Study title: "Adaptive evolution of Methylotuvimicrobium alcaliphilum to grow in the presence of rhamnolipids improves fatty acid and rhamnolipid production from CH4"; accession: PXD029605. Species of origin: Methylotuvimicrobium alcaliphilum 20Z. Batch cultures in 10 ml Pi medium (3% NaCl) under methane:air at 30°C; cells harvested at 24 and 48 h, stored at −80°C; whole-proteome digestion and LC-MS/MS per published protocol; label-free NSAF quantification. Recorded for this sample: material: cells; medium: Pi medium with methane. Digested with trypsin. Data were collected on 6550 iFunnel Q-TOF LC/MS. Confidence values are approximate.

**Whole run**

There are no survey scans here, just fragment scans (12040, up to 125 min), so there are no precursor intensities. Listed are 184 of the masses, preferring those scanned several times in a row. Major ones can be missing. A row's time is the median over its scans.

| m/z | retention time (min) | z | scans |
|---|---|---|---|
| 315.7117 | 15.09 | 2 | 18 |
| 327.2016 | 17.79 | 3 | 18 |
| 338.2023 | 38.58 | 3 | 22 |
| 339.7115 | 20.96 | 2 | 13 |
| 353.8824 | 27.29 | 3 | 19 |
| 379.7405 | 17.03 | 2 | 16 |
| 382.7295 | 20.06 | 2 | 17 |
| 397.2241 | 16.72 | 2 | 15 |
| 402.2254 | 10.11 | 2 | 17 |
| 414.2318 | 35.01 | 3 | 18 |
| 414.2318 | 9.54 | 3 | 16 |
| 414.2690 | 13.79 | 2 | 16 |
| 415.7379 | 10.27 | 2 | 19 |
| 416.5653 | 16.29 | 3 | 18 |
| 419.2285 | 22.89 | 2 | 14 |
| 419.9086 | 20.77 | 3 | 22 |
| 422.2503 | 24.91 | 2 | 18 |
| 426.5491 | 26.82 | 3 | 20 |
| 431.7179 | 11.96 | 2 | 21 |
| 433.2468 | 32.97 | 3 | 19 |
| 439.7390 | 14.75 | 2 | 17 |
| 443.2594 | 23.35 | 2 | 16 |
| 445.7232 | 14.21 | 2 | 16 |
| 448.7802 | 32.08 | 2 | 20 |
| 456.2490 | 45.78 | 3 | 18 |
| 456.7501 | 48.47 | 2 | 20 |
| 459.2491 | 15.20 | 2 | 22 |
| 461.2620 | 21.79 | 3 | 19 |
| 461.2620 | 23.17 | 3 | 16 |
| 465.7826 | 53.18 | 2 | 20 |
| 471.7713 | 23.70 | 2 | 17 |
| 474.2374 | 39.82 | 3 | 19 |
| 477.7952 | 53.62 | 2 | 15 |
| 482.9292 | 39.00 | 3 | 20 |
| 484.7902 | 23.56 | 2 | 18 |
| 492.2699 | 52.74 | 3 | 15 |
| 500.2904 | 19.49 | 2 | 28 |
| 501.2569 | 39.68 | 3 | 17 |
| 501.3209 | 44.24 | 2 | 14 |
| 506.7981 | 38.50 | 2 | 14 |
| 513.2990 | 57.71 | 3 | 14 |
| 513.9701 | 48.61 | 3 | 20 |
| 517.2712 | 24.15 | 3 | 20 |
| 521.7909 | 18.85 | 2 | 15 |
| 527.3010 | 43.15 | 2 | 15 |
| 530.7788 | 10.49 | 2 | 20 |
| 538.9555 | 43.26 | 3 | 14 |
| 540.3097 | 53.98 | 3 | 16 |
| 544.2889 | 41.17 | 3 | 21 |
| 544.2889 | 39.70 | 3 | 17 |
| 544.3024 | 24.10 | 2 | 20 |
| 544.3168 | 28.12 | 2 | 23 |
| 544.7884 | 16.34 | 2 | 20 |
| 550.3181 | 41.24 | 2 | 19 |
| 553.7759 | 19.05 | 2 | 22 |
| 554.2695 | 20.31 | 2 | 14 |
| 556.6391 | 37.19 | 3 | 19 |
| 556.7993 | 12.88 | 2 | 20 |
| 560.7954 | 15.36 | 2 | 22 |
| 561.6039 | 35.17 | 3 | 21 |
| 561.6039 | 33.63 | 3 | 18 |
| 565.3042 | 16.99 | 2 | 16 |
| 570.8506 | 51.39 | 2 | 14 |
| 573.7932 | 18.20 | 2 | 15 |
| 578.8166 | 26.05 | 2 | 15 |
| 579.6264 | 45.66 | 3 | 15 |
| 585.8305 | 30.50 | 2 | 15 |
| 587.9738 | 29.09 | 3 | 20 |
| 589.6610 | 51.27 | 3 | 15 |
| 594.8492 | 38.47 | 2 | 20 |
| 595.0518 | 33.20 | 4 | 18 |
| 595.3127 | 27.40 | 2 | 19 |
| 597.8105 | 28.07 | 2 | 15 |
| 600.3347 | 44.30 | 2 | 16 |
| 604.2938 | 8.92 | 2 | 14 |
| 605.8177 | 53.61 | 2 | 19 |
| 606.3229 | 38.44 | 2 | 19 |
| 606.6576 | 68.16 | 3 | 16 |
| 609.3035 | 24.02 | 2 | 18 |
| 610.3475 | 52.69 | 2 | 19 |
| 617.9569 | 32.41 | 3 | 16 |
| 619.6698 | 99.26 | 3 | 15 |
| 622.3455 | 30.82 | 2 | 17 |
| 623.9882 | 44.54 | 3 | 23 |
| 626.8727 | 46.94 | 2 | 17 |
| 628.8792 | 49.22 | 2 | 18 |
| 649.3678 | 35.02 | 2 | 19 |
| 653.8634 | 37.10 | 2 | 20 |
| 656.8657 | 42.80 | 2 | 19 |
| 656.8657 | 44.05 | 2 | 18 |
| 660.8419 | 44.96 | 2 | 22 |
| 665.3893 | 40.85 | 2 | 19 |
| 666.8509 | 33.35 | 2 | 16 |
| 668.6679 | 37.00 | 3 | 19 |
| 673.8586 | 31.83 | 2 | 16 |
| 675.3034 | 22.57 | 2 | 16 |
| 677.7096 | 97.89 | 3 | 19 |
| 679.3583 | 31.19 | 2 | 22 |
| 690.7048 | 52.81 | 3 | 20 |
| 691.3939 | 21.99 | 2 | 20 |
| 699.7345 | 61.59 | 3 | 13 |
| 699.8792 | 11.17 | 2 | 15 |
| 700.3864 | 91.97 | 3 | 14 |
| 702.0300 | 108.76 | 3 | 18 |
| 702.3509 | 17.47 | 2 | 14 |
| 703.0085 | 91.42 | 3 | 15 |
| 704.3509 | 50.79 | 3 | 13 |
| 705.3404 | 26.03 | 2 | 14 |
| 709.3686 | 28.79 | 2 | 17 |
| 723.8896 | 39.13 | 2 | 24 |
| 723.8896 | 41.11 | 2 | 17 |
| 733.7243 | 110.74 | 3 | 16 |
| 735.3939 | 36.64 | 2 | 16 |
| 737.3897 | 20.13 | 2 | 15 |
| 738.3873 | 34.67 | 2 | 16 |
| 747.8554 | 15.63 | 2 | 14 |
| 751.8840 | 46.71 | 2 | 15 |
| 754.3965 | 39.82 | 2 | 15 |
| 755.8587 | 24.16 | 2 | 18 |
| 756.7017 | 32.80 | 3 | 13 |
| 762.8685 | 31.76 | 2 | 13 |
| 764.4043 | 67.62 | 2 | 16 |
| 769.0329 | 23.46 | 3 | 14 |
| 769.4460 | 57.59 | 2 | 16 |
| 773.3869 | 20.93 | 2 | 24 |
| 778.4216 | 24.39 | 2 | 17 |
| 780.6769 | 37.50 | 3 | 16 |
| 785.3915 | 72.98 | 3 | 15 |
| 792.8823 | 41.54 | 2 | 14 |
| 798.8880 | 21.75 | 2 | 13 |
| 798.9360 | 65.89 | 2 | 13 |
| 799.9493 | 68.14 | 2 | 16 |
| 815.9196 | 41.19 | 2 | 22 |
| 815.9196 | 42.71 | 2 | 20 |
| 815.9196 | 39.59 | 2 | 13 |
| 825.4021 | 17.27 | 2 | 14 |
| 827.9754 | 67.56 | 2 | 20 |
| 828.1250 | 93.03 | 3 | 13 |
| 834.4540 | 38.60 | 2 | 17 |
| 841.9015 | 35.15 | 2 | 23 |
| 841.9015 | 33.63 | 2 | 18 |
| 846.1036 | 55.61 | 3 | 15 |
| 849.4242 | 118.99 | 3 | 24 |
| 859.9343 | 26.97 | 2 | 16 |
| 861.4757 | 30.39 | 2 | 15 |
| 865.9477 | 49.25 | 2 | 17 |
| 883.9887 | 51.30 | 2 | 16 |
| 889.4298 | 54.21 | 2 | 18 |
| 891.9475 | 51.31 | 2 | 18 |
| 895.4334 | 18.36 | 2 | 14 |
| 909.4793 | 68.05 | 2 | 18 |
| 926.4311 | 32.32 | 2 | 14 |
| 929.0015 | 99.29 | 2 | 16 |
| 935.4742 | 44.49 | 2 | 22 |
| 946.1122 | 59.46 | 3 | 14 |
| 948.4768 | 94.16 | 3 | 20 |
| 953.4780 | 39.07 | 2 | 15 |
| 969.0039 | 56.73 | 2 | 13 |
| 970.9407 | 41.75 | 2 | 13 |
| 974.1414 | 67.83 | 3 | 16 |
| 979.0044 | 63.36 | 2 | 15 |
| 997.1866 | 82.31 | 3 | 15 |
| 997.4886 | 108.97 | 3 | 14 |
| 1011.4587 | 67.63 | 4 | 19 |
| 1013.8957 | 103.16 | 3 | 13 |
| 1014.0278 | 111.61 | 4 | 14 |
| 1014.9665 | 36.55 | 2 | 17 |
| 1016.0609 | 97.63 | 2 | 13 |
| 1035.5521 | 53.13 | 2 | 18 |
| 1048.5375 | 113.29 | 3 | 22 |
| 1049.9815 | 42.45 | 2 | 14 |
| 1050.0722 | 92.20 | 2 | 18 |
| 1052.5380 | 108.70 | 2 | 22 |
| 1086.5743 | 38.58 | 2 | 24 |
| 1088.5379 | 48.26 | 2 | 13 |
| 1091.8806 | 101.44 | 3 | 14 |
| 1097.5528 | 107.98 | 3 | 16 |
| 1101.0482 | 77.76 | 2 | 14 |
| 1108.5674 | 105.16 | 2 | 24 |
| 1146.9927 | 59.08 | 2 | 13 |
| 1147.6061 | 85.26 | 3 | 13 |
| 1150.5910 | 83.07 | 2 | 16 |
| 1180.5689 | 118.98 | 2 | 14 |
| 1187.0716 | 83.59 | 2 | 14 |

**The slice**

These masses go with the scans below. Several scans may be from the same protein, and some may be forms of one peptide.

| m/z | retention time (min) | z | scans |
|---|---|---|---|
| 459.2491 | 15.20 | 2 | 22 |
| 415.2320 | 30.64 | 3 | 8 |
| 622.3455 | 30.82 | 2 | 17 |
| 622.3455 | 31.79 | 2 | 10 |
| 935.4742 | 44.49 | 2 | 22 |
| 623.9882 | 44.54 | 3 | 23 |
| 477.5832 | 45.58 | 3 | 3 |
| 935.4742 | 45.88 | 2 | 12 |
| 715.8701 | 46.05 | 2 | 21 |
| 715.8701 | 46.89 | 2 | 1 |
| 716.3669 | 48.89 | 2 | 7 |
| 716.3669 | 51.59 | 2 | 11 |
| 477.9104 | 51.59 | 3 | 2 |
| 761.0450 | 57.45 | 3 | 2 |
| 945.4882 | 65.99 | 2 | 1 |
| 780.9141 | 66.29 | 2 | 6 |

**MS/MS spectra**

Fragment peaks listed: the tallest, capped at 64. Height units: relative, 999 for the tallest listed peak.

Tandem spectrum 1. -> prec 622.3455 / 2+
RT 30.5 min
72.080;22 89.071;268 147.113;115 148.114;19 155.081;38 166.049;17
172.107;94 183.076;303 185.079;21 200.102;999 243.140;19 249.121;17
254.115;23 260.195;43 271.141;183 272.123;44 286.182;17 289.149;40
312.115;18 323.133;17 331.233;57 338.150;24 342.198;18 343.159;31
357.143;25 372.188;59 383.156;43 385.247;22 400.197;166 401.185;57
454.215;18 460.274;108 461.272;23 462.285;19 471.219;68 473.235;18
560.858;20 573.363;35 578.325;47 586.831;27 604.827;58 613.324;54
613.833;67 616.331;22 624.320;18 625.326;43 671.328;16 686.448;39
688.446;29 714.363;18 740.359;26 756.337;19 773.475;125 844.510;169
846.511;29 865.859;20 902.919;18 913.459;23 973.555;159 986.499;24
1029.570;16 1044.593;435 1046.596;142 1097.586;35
Ion assignments: 147.113 y1 +K, 260.195 y2 +I, 331.233 y3 +A, 460.274 y4 +E, 573.363 y5 +I, 686.448 y6 +L, 773.475 y7 +S, 844.510 y8 +A, 973.555 y9 +E, 1044.593 y10 +A, 586.831 y11(2+) +Q, 200.102 b2 +AQ, 271.141 b3 +A, 471.219 b5 +EA, 671.328 b7 +SL, 913.459 b9 +IE, 1097.586 b11 +AI, 578.325 y11-17(2+), 183.076 b2-17, 254.115 b3-17, 383.156 b4-17, 172.107 a2, 613.833 precursor-17(2+), 272.123 int AEA
Best candidate: AQAEASLIEAIK
P(correct): 99%

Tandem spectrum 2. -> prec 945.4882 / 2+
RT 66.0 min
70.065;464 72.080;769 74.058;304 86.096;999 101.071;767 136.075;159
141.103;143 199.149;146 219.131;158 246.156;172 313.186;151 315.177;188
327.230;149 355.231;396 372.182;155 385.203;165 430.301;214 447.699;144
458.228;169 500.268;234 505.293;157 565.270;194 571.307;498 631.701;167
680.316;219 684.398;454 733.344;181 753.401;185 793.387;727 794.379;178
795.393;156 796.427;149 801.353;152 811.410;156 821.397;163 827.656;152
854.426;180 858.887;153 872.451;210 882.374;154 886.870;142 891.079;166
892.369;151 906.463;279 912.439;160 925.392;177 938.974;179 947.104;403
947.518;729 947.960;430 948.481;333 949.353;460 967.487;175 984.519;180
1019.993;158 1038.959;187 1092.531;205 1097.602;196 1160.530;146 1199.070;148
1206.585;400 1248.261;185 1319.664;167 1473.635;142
Ion assignments: 246.156 y2 +AR, 793.387 y7, 906.463 y8 +L, 1092.531 y9 +W, 1206.585 y10 +N, 1319.664 y11 +I, 458.228 b5, 571.307 b6 +L, 684.398 b7 +I, 984.519 b9 +NW, 1097.602 b10 +L, 967.487 b9-17, 70.065 immonium P, 72.080 immonium V, 86.096 immonium L/I
Best candidate: VGETALINWLPDTSFAR
P(correct): 90%

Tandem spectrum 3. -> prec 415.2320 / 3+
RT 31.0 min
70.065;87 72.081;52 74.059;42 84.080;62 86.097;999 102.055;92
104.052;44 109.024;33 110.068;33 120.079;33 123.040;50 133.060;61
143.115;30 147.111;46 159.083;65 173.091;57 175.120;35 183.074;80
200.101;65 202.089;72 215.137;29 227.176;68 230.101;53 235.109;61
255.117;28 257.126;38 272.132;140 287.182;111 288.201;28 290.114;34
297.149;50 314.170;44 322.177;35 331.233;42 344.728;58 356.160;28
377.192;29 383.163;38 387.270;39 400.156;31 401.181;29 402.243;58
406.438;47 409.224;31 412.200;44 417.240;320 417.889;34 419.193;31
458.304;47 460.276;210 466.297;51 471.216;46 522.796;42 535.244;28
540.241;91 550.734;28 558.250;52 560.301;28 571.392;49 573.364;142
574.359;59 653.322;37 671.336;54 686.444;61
Same neutral mass as scan 1, in a different charge state. Shared peaks include scan 1's b2, b5, b7, y1, y3, y4, y5 and y6.
Ion assignments: 147.111 y1 +K, 74.059 y1(2+), 331.233 y3 +AI, 460.276 y4 +E, 573.364 y5 +I, 287.182 y5(2+), 686.444 y6 +L, 522.796 y10(2+), 200.101 b2 +AQ, 471.216 b5 +AEA, 558.250 b6 +S, 671.336 b7 +L, 183.074 b2-17, 383.163 b4-17, 540.241 b6-18, 653.322 b7-18, 409.224 precursor-18(3+), 227.176 int LI, 314.170 int IEA, 84.080 immonium K-17, 86.097 immonium L/I, 102.055 immonium E
Best candidate: AQAEASLIEAIK
P(correct): 99%

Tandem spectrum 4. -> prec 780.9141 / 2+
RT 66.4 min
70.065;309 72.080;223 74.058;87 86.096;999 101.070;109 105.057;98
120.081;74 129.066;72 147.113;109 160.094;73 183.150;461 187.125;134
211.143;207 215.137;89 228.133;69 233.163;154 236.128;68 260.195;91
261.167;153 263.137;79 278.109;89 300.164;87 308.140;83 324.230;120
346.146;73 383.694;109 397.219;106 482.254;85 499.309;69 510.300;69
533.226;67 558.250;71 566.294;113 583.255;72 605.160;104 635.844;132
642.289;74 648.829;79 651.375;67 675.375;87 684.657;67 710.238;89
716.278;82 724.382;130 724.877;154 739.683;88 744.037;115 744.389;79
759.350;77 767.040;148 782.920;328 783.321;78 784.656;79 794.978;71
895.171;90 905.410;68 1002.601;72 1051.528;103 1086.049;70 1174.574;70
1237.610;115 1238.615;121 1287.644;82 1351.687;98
Ion assignments: 147.113 y1 +K, 260.195 y2 +L, 397.219 y6(2+), 1051.528 y8 +EE, 1237.610 y9 +W, 724.382 y11(2+) +PL, 211.143 b2 +LP, 324.230 b3 +L, 510.300 b4 +W, 183.150 a2, 70.065 immonium P, 86.096 immonium L/I, 101.070 immonium Q, 1238.615 y9 M+1
Best candidate: LPLWEEYQELLK
P(correct): 99%

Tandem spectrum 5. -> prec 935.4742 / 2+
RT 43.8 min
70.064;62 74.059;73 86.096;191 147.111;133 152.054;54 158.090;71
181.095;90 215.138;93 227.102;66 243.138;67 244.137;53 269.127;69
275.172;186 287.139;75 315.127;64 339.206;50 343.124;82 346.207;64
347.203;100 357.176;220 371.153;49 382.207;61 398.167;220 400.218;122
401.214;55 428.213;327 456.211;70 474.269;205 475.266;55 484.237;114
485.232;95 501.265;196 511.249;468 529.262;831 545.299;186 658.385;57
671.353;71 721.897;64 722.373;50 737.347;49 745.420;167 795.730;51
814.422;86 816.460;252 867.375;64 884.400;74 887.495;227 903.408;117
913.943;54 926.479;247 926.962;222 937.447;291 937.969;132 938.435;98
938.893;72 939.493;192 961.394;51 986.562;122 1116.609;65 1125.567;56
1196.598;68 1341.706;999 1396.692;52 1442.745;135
Ion assignments: 147.111 y1 +K, 275.172 y2 +Q, 346.207 y3 +A, 474.269 y5 +GA, 545.299 y6 +A, 658.385 y7 +I, 745.420 y8 +S, 816.460 y9 +A, 887.495 y10 +A, 986.562 y11 +V, 1341.706 y14 +PEE, 671.353 y14(2+), 1442.745 y15 +T, 814.422 y17(2+) +NA, 243.138 b2 +IE, 357.176 b3 +N, 428.213 b4 +A, 529.262 b5 +T, 884.400 b8 +PEE, 1396.692 b14, 400.218 y4-17, 511.249 b5-18, 737.347 b7-18, 867.375 b8-17, 215.138 a2, 501.265 a5, 926.479 precursor-18(2+), 926.962 precursor-17(2+), 227.102 int PE, 315.127 int ENA, 70.064 immonium P, 74.059 immonium T, 86.096 immonium L/I
Best candidate: IENATPEEVAASIAGAAQK
P(correct): 99%

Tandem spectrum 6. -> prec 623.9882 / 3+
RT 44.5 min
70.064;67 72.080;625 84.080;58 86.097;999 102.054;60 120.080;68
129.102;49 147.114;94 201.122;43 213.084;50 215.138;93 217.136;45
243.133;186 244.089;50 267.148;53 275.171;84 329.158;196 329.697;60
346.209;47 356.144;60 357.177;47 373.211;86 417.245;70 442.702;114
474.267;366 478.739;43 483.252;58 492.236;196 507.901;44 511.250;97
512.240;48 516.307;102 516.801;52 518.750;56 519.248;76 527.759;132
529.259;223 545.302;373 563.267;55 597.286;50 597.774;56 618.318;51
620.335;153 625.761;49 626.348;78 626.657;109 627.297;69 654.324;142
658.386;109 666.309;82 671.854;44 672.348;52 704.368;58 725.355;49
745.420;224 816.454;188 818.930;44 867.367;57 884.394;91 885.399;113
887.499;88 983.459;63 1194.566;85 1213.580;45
The same neutral mass as scan 5, in a different charge state. Shared peaks include scan 5's y2, y3, y5, y6, y7, y8, y9 and y10.
Ion assignments: 147.114 y1 +K, 275.171 y2 +Q, 346.209 y3 +A, 417.245 y4 +A, 474.267 y5 +G, 545.302 y6 +A, 658.386 y7 +I, 329.697 y7(2+), 745.420 y8 +S, 373.211 y8(2+), 816.454 y9 +A, 887.499 y10 +A, 243.133 b2 +IE, 357.177 b3 +N, 529.259 b5 +AT, 884.394 b8 +PEE, 983.459 b9 +V, 129.102 y1-18, 511.250 b5-18, 512.240 b5-17, 867.367 b8-17, 1194.566 b12-18, 215.138 a2, 618.318 precursor-17(3+), 201.122 int SI, 356.144 int PEE, 597.286 int PEEVAA, 70.064 immonium P, 72.080 immonium V, 84.080 immonium K-17, 86.097 immonium L/I, 102.054 immonium E
Best candidate: IENATPEEVAASIAGAAQK
P(correct): 99%

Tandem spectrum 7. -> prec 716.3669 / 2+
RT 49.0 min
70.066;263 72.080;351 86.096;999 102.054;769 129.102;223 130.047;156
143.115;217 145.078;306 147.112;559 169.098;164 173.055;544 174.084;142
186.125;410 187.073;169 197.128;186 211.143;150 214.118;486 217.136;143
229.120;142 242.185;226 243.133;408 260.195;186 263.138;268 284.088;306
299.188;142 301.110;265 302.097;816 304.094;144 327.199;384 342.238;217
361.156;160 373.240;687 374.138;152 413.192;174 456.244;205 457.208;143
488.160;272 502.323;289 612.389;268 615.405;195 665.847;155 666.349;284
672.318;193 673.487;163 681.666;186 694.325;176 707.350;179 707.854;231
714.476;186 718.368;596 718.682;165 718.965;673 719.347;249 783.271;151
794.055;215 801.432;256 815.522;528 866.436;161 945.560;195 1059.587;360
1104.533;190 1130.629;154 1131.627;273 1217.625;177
Ion assignments: 147.112 y1 +K, 260.195 y2 +I, 502.323 y4 +EL, 615.405 y5 +L, 714.476 y6 +V, 815.522 y7 +T, 1059.587 y9 +DE, 1130.629 y10 +A, 173.055 b2 +N[Deamidated]G, 302.097 b3 +E, 488.160 b5 +AD, 129.102 y1-18, 242.185 y2-18, 284.088 b3-18, 707.350 precursor-18(2+), 707.854 precursor-17(2+), 72.080 immonium V, 86.096 immonium L/I, 102.054 immonium E
Best candidate: N[Deamidated]GEADETVLELIK
P(correct): 98%

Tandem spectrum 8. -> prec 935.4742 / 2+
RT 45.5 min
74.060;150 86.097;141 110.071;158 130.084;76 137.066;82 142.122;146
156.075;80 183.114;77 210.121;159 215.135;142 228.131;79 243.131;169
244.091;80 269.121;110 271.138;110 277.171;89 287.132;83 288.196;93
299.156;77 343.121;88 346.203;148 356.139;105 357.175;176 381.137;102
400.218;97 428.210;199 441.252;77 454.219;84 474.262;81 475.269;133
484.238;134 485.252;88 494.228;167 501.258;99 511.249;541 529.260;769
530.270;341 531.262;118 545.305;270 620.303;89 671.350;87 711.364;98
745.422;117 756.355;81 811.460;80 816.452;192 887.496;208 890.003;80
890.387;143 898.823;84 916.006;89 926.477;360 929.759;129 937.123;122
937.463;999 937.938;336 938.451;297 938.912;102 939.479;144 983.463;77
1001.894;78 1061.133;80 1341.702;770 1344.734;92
Same precursor as scan 5, but 2 min later. The peaks in common include scan 5's y3, y5, y6, y8, y9, y10, y14 and y14(2+).
Ion assignments: 346.203 y3 +AQK, 474.262 y5 +GA, 545.305 y6 +A, 745.422 y8 +SI, 816.452 y9 +A, 887.496 y10 +A, 1341.702 y14, 671.350 y14(2+), 243.131 b2 +IE, 357.175 b3 +N, 428.210 b4 +A, 529.260 b5 +T, 983.463 b9, 130.084 y1-17, 400.218 y4-17, 511.249 b5-18, 215.135 a2, 926.477 precursor-18(2+), 244.091 int EN, 269.121 int NAT-18, 271.138 int AAQ, 287.132 int NAT, 74.060 immonium T, 86.097 immonium L/I
Best candidate: IENATPEEVAASIAGAAQK
P(correct): 99%

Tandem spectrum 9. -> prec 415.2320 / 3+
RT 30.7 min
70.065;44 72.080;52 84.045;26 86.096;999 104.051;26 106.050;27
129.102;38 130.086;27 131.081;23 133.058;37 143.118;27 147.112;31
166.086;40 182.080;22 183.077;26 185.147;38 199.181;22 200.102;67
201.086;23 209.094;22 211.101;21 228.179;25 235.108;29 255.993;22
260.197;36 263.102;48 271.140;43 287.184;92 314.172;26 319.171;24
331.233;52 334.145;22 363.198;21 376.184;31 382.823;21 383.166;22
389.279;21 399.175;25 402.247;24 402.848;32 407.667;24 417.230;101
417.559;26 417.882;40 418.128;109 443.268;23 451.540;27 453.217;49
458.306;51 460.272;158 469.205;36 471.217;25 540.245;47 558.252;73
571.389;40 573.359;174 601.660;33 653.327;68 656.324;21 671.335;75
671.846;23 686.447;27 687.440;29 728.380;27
Same precursor as scan 3 and at about the same time. The peaks in common include that scan's b6, b7, y1, y3, y4, y5, y5(2+) and y6.
Ion assignments: 147.112 y1 +K, 260.197 y2 +I, 331.233 y3 +A, 460.272 y4 +E, 573.359 y5 +I, 287.184 y5(2+), 686.447 y6 +L, 200.102 b2 +AQ, 271.140 b3 +A, 471.217 b5 +EA, 558.252 b6 +S, 671.335 b7 +L, 129.102 y1-18, 130.086 y1-17, 183.077 b2-17, 453.217 b5-18, 540.245 b6-18, 653.327 b7-18, 201.086 int AE, 314.172 int IEA, 84.045 immonium E-18, 86.096 immonium L/I
Best candidate: AQAEASLIEAIK
P(correct): 99%

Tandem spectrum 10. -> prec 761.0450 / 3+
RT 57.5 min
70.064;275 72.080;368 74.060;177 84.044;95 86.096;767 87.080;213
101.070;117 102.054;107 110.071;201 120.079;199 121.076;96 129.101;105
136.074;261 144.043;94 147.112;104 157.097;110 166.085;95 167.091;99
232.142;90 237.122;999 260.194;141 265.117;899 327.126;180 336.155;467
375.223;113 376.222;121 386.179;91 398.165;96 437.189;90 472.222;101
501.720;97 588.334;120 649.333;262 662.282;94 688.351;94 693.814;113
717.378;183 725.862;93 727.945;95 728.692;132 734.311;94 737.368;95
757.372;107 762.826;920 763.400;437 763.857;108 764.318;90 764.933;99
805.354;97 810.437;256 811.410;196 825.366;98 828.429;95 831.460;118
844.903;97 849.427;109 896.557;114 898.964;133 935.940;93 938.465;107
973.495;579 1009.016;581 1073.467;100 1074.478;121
Ion assignments: 147.112 y1 +K, 74.060 y1(2+), 260.194 y2 +I, 375.223 y3 +D, 588.334 y6 +GGV, 717.378 y7 +E, 810.437 y15(2+), 973.495 y18(2+) +PND, 649.333 y18(3+), 1009.016 y19(2+) +A, 265.117 b2 +TY, 336.155 b3 +A, 662.282 b6 +PND, 129.101 y1-18, 237.122 a2, 157.097 int GV, 398.165 int APND, 70.064 immonium P, 72.080 immonium V, 84.044 immonium E-18, 86.096 immonium L/I, 102.054 immonium E, 110.071 immonium H, 136.074 immonium Y
Best candidate: TYAPNDPHLVDDLLEGGVDIK
P(correct): 90%

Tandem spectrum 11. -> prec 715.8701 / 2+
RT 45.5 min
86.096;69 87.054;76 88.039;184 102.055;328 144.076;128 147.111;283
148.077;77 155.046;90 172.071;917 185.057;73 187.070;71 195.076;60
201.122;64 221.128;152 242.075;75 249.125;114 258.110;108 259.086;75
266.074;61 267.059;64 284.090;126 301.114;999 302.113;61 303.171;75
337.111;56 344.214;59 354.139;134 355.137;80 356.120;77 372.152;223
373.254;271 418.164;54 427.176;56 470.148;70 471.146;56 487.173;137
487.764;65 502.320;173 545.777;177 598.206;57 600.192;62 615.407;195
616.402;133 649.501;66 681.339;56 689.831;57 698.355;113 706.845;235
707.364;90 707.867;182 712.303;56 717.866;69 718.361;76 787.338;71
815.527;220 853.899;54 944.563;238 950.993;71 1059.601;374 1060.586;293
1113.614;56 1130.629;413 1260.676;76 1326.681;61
Relative to scan 7, the neutral mass is about 0.99 Da lighter. Shared peaks include scan 7's y1, y4, y5, y7, y9 and y10. Moved by the same mass: scan 7's b5 to 487.173.
Ion assignments: 147.111 y1 +K, 502.320 y4 +ELI, 615.407 y5 +L, 815.527 y7 +TV, 944.563 y8 +E, 1059.601 y9 +D, 1130.629 y10 +A, 172.071 b2 +NG, 301.114 b3 +E, 372.152 b4 +A, 487.173 b5 +D, 1113.614 y10-17, 155.046 b2-17, 284.090 b3-17, 354.139 b4-18, 470.148 b5-17, 598.206 b6-18, 87.054 a1, 144.076 a2, 707.364 precursor-17(2+), 187.070 int GE, 201.122 int TV, 258.110 int GEA, 86.096 immonium L/I, 88.039 immonium D, 102.055 immonium E
Best candidate: NGEADETVLELIK
P(correct): 99%

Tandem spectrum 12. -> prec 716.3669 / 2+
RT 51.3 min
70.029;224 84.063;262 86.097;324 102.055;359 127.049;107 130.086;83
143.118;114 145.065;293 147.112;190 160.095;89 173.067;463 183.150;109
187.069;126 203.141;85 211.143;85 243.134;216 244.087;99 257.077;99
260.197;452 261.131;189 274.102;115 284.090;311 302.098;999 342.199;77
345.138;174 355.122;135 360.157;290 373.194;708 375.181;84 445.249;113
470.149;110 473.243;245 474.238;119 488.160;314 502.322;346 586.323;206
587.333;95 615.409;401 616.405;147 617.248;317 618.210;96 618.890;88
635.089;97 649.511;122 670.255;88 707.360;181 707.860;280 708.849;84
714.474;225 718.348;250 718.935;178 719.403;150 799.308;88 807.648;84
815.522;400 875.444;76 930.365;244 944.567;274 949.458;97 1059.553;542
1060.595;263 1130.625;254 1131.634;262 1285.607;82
Same precursor as scan 7, but 2 min later. Shared peaks include that scan's b5, y1, y2, y4, y5, y6, y7 and y10.
Ion assignments: 147.112 y1 +K, 260.197 y2 +I, 502.322 y4 +EL, 615.409 y5 +L, 714.474 y6 +V, 815.522 y7 +T, 944.567 y8 +E, 1130.625 y10 +AD, 302.098 b3 +N[Deamidated]GE, 488.160 b5 +AD, 1285.607 b12, 130.086 y1-17, 284.090 b3-18, 355.122 b4-18, 470.149 b5-18, 799.308 b8-18, 274.102 a3, 707.360 precursor-18(2+), 707.860 precursor-17(2+), 243.134 int LE, 342.199 int VLE, 86.097 immonium L/I, 102.055 immonium E, 1131.634 y10 M+1
Best candidate: N[Deamidated]GEADETVLELIK
P(correct): 99%

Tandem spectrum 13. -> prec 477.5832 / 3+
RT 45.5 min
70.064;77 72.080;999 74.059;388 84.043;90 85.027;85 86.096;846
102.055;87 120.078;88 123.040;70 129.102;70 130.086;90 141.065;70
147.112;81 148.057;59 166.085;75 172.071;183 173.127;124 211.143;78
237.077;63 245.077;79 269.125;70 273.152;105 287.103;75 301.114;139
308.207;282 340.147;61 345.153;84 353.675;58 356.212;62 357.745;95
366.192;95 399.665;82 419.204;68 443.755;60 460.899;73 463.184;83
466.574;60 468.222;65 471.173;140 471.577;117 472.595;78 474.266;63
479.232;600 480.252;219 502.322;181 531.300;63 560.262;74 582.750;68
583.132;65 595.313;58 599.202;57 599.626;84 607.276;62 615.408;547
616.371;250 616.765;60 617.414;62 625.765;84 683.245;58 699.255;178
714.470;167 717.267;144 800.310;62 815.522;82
Same neutral mass as scan 11, in a different charge state and at about the same time. Shared peaks include that scan's b2, b3, y1, y4, y5 and y7.
Ion assignments: 147.112 y1 +K, 74.059 y1(2+), 502.322 y4 +ELI, 615.408 y5 +L, 308.207 y5(2+), 714.470 y6 +V, 357.745 y6(2+), 815.522 y7 +T, 172.071 b2 +NG, 301.114 b3 +E, 717.267 b7, 129.102 y1-18, 130.086 y1-17, 599.202 b6-17, 699.255 b7-18, 471.577 precursor-18(3+), 245.077 int DE, 72.080 immonium V, 84.043 immonium E-18, 86.096 immonium L/I, 102.055 immonium E
Best candidate: NGEADETVLELIK
P(correct): 99%

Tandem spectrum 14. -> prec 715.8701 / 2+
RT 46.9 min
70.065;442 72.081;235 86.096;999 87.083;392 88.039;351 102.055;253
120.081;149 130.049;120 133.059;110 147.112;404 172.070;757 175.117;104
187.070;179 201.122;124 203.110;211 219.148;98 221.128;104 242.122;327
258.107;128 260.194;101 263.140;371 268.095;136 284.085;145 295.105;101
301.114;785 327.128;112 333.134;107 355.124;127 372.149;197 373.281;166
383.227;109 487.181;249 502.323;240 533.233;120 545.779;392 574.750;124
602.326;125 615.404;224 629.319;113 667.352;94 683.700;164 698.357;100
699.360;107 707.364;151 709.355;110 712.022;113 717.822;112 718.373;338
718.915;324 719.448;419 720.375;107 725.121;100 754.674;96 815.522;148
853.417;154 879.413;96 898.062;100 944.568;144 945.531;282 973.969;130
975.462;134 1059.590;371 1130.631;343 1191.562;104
Same precursor as scan 11. Shared peaks include scan 11's b5, y1, y4, y5, y7, y8, y9 and y10.
Ion assignments: 147.112 y1 +K, 260.194 y2 +I, 373.281 y3 +L, 502.323 y4 +E, 615.404 y5 +L, 815.522 y7 +TV, 944.568 y8 +E, 1059.590 y9 +D, 1130.631 y10 +A, 172.070 b2 +NG, 301.114 b3 +E, 372.149 b4 +A, 487.181 b5 +D, 284.085 b3-17, 355.124 b4-17, 707.364 precursor-17(2+), 187.070 int GE, 201.122 int TV, 258.107 int GEA, 72.081 immonium V, 86.096 immonium L/I, 88.039 immonium D, 102.055 immonium E
Best candidate: NGEADETVLELIK
P(correct): 99%

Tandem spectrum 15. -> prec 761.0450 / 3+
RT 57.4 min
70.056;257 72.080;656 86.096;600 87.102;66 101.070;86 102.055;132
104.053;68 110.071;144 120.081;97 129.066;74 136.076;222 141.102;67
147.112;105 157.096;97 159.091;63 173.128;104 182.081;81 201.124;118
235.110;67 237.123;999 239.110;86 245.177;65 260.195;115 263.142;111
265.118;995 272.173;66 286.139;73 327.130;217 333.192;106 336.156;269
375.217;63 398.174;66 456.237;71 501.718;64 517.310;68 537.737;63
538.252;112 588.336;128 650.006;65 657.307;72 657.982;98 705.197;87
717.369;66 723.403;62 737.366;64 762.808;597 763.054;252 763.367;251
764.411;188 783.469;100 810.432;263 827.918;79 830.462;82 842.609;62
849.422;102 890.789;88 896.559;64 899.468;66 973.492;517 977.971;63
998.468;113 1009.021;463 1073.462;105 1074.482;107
Same precursor as scan 10 and at about the same time. The peaks in common include that scan's y1, y2, y3, y6, y7, y15(2+), y18(2+) and y19(2+).
Ion assignments: 147.112 y1 +K, 260.195 y2 +I, 375.217 y3 +D, 588.336 y6 +GGV, 717.369 y7 +E, 830.462 y8 +L, 810.432 y15(2+), 973.492 y18(2+) +PND, 1009.021 y19(2+) +A, 265.118 b2 +TY, 336.156 b3 +A, 237.123 a2, 157.096 int GV, 327.130 int PND, 72.080 immonium V, 86.096 immonium L/I, 102.055 immonium E, 110.071 immonium H, 136.076 immonium Y
Best candidate: TYAPNDPHLVDDLLEGGVDIK
P(correct): 90%

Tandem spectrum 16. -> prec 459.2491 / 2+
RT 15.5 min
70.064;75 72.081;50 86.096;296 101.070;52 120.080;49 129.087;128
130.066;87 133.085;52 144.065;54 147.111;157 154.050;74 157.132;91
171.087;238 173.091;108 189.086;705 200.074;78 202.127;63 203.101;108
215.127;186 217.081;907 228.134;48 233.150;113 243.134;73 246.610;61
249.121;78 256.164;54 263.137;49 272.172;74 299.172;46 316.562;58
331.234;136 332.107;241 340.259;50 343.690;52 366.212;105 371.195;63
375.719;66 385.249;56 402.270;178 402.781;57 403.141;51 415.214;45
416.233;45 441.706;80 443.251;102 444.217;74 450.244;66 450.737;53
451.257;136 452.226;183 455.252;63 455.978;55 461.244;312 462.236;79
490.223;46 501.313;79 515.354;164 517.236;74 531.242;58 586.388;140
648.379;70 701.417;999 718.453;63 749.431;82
Ion assignments: 147.111 y1 +K, 331.234 y3 +AL, 402.270 y4 +A, 515.354 y5 +L, 586.388 y6 +A, 701.417 y7 +D, 217.081 b2 +SE, 332.107 b3 +D, 403.141 b4 +A, 385.249 y4-17, 189.086 a2, 450.244 precursor-18(2+), 450.737 precursor-17(2+), 256.164 int ALA, 86.096 immonium L/I
Best candidate: SEDALAALK
P(correct): 99%

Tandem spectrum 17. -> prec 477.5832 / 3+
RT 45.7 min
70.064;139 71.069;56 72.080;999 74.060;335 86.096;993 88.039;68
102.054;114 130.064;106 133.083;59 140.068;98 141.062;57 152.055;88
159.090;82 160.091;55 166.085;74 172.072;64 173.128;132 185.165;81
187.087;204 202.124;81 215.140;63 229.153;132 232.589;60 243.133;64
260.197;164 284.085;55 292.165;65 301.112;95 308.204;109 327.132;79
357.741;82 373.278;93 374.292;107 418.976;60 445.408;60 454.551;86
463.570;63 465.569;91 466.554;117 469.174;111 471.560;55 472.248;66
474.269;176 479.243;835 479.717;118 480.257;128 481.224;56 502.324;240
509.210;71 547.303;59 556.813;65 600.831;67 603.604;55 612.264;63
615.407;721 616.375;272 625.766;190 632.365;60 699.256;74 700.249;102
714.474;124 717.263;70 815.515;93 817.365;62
The same precursor as scan 13 and at about the same time. Shared peaks include that scan's b7, y1(2+), y4, y5, y5(2+), y6, y6(2+) and y7.
Ion assignments: 74.060 y1(2+) +K, 260.197 y2 +I, 373.278 y3 +L, 502.324 y4 +E, 615.407 y5 +L, 308.204 y5(2+), 714.474 y6 +V, 357.741 y6(2+), 815.515 y7 +T, 172.072 b2 +NG, 301.112 b3 +E, 717.263 b7, 556.813 y10-18(2+), 284.085 b3-17, 469.174 b5-18, 699.256 b7-18, 700.249 b7-17, 215.140 int LE-28, 243.133 int LE, 72.080 immonium V, 86.096 immonium L/I, 88.039 immonium D, 102.054 immonium E
Best candidate: NGEADETVLELIK
P(correct): 99%

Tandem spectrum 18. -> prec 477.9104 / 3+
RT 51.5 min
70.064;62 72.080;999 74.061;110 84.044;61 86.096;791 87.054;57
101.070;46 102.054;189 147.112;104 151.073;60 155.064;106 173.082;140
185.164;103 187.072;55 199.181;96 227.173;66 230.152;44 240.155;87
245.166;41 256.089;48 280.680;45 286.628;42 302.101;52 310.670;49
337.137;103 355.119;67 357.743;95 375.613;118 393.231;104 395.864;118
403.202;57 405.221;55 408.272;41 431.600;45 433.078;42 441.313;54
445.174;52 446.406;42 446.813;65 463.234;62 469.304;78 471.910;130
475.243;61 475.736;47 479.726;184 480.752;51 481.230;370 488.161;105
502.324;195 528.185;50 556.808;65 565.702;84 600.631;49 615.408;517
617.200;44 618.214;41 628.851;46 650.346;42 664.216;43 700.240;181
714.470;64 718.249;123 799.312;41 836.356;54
The same neutral mass as scan 7, in a different charge state, but 2 min later. The peaks in common include scan 7's b3, b5, y1, y4, y5 and y6.
Ion assignments: 147.112 y1 +K, 74.061 y1(2+), 502.324 y4 +ELI, 615.408 y5 +L, 714.470 y6 +V, 357.743 y6(2+), 408.272 y7(2+) +T, 302.101 b3 +N[Deamidated]GE, 488.161 b5 +AD, 617.200 b6 +E, 718.249 b7 +T, 556.808 y10-18(2+), 650.346 y12-17(2+), 355.119 b4-18, 700.240 b7-18, 799.312 b8-18, 471.910 precursor-18(3+), 187.072 int GE, 469.304 int LELI, 72.080 immonium V, 84.044 immonium E-18, 86.096 immonium L/I, 102.054 immonium E
Best candidate: N[Deamidated]GEADETVLELIK
P(correct): 98%

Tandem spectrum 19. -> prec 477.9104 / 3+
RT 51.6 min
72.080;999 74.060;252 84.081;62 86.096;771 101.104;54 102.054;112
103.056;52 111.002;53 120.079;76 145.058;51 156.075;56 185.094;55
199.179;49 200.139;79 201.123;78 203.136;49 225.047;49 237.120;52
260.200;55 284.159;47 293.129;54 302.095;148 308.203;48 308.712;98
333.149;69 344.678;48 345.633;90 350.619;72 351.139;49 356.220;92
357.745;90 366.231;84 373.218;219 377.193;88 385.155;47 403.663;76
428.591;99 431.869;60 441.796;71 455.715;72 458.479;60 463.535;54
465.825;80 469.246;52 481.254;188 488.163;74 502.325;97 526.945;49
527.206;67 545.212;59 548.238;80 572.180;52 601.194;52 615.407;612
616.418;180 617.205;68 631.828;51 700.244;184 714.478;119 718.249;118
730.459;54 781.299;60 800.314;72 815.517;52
The same precursor as scan 18 and at about the same time. Recurring here: that scan's b5, b6, b7, y1(2+), y4, y5, y6 and y6(2+).
Ion assignments: 74.060 y1(2+) +K, 260.200 y2 +I, 502.325 y4 +EL, 615.407 y5 +L, 308.203 y5(2+), 714.478 y6 +V, 357.745 y6(2+), 815.517 y7 +T, 302.095 b3 +N[Deamidated]GE, 488.163 b5 +AD, 617.205 b6 +E, 718.249 b7 +T, 700.244 b7-18, 145.058 a2, 201.123 int TV, 356.220 int LEL, 72.080 immonium V, 84.081 immonium K-17, 86.096 immonium L/I, 102.054 immonium E
Best candidate: N[Deamidated]GEADETVLELIK
P(correct): 98%

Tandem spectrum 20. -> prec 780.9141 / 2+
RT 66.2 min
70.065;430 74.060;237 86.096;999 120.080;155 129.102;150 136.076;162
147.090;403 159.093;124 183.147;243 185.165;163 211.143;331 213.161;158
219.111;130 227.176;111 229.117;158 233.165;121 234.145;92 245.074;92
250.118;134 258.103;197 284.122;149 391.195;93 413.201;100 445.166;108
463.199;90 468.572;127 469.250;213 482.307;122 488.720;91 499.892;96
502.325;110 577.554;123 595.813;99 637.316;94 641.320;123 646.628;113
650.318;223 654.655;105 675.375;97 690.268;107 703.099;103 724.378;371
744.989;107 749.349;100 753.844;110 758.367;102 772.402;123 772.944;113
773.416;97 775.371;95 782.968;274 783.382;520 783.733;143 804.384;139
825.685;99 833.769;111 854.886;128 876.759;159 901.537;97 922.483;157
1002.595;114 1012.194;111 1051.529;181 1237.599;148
Same precursor as scan 4 and at about the same time. Recurring here: that scan's b2, y8, y9 and y11(2+).
Ion assignments: 502.325 y4, 922.483 y7 +EYQ, 1051.529 y8 +E, 1237.599 y9 +W, 724.378 y11(2+) +PL, 211.143 b2 +LP, 129.102 y1-18, 183.147 a2, 772.402 precursor-17(2+), 70.065 immonium P, 86.096 immonium L/I, 136.076 immonium Y, 159.093 immonium W
Best candidate: LPLWEEYQELLK
P(correct): 99%

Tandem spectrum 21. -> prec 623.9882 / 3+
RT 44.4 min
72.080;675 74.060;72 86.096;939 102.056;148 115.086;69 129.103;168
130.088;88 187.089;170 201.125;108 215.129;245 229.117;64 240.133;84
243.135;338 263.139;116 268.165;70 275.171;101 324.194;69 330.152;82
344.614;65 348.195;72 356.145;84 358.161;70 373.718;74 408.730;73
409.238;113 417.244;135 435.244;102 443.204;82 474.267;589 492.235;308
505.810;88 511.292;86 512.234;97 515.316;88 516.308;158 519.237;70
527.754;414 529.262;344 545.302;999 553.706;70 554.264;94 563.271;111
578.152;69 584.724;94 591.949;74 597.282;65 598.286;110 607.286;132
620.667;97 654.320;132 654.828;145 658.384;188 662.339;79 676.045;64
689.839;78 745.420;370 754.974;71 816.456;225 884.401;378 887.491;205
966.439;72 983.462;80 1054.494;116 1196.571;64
The same precursor as scan 6 and at about the same time. Shared peaks include scan 6's y2, y4, y5, y6, y7, y8, y9 and y10.
Ion assignments: 74.060 y1(2+) +K, 275.171 y2 +Q, 417.244 y4 +AA, 474.267 y5 +G, 545.302 y6 +A, 658.384 y7 +I, 745.420 y8 +S, 816.456 y9 +A, 408.730 y9(2+), 887.491 y10 +A, 243.135 b2 +IE, 529.262 b5 +NAT, 884.401 b8 +PEE, 983.462 b9 +V, 1054.494 b10 +A, 129.103 y1-18, 130.088 y1-17, 435.244 y10-18(2+), 662.339 y14-18(2+), 512.234 b5-17, 966.439 b9-17, 201.125 int SI, 229.117 int EV, 356.145 int PEE, 358.161 int EEV, 597.282 int PEEVAA, 72.080 immonium V, 86.096 immonium L/I, 102.056 immonium E
Best candidate: IENATPEEVAASIAGAAQK
P(correct): 99%

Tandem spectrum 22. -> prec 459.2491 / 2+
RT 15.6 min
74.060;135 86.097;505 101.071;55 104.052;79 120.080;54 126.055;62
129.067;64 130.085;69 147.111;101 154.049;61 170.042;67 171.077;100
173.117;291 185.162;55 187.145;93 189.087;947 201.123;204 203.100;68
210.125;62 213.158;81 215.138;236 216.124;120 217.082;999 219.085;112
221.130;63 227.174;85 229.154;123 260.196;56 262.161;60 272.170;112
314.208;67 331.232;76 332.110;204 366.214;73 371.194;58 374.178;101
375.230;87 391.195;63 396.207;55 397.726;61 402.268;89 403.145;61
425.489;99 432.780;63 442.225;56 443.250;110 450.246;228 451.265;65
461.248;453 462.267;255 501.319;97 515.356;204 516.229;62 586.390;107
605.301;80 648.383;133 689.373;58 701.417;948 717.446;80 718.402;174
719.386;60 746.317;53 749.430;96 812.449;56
Same precursor as scan 16 and at about the same time. The peaks in common include scan 16's b3, b4, y1, y3, y4, y5, y6 and y7.
Ion assignments: 147.111 y1 +K, 260.196 y2 +L, 331.232 y3 +A, 402.268 y4 +A, 515.356 y5 +L, 586.390 y6 +A, 701.417 y7 +D, 217.082 b2 +SE, 332.110 b3 +D, 403.145 b4 +A, 516.229 b5 +L, 130.085 y1-17, 314.208 y3-17, 812.449 y8-18, 189.087 a2, 450.246 precursor-18(2+), 371.194 int DALA, 86.097 immonium L/I
Best candidate: SEDALAALK
P(correct): 99%

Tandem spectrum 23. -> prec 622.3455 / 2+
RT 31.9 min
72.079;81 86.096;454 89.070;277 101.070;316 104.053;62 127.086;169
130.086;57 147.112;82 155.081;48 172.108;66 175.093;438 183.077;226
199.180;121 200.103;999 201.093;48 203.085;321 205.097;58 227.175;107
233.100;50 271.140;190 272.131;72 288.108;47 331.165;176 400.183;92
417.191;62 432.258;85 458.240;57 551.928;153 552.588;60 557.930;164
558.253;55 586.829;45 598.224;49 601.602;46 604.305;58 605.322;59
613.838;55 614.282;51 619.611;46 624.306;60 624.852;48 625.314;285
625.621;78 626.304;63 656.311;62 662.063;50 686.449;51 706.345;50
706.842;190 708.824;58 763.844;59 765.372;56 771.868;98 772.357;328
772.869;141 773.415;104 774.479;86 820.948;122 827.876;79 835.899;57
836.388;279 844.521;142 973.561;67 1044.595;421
The same precursor as scan 1. The peaks in common include scan 1's b2, b3, y1, y6, y8, y9, y10 and y11(2+).
Ion assignments: 147.112 y1 +K, 686.449 y6, 844.521 y8 +AS, 973.561 y9 +E, 1044.595 y10 +A, 586.829 y11(2+) +Q, 200.103 b2 +AQ, 271.140 b3 +A, 400.183 b4 +E, 558.253 b6 +AS, 130.086 y1-17, 183.077 b2-17, 172.108 a2, 613.838 precursor-17(2+), 86.096 immonium L/I, 101.070 immonium Q
Best candidate: AQAEASLIEAIK
P(correct): 99%

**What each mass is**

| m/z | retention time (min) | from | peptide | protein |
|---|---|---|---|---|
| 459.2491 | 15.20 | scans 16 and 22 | SEDALAALK | Uncharacterized protein (G4T312) |
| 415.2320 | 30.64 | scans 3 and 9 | AQAEASLIEAIK | Uncharacterized protein (G4T312) |
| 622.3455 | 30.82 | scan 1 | AQAEASLIEAIK | Uncharacterized protein (G4T312) |
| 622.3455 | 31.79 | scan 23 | AQAEASLIEAIK | Uncharacterized protein (G4T312) |
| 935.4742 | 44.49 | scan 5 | IENATPEEVAASIAGAAQK | Uncharacterized protein (G4T312) |
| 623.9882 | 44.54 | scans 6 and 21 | IENATPEEVAASIAGAAQK | Uncharacterized protein (G4T312) |
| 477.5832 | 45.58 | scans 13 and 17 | NGEADETVLELIK | Uncharacterized protein (G4T312) |
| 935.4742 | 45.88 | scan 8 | IENATPEEVAASIAGAAQK | Uncharacterized protein (G4T312) |
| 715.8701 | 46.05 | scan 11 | NGEADETVLELIK | Uncharacterized protein (G4T312) |
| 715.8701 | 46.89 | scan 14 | NGEADETVLELIK | Uncharacterized protein (G4T312) |
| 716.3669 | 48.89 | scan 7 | N[Deamidated]GEADETVLELIK | Uncharacterized protein (G4T312) |
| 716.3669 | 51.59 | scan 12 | N[Deamidated]GEADETVLELIK | Uncharacterized protein (G4T312) |
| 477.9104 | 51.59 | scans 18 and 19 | N[Deamidated]GEADETVLELIK | Uncharacterized protein (G4T312) |
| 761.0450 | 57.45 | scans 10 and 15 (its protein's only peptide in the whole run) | TYAPNDPHLVDDLLEGGVDIK | ftsH (rests on one peptide) |
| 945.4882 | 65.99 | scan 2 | VGETALINWLPDTSFAR | pepA |
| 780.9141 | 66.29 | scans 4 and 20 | LPLWEEYQELLK | pepA |

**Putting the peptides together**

- Scans 1, 3, 5, 6, 7, 8, 9, 11, 12, 13, 14, 16, 17, 18, 19, 21, 22 and 23: 4 peptides of Uncharacterized protein (MEALZ_1979, G4T312). These scans cover residues 29-69 and 107-118 of its 127 residues.
- Scans 2, 4 and 20: 2 peptides of Probable cytosol aminopeptidase (pepA, G4T0U0). These scans cover residues 56-72 and 416-427 of its 495 residues.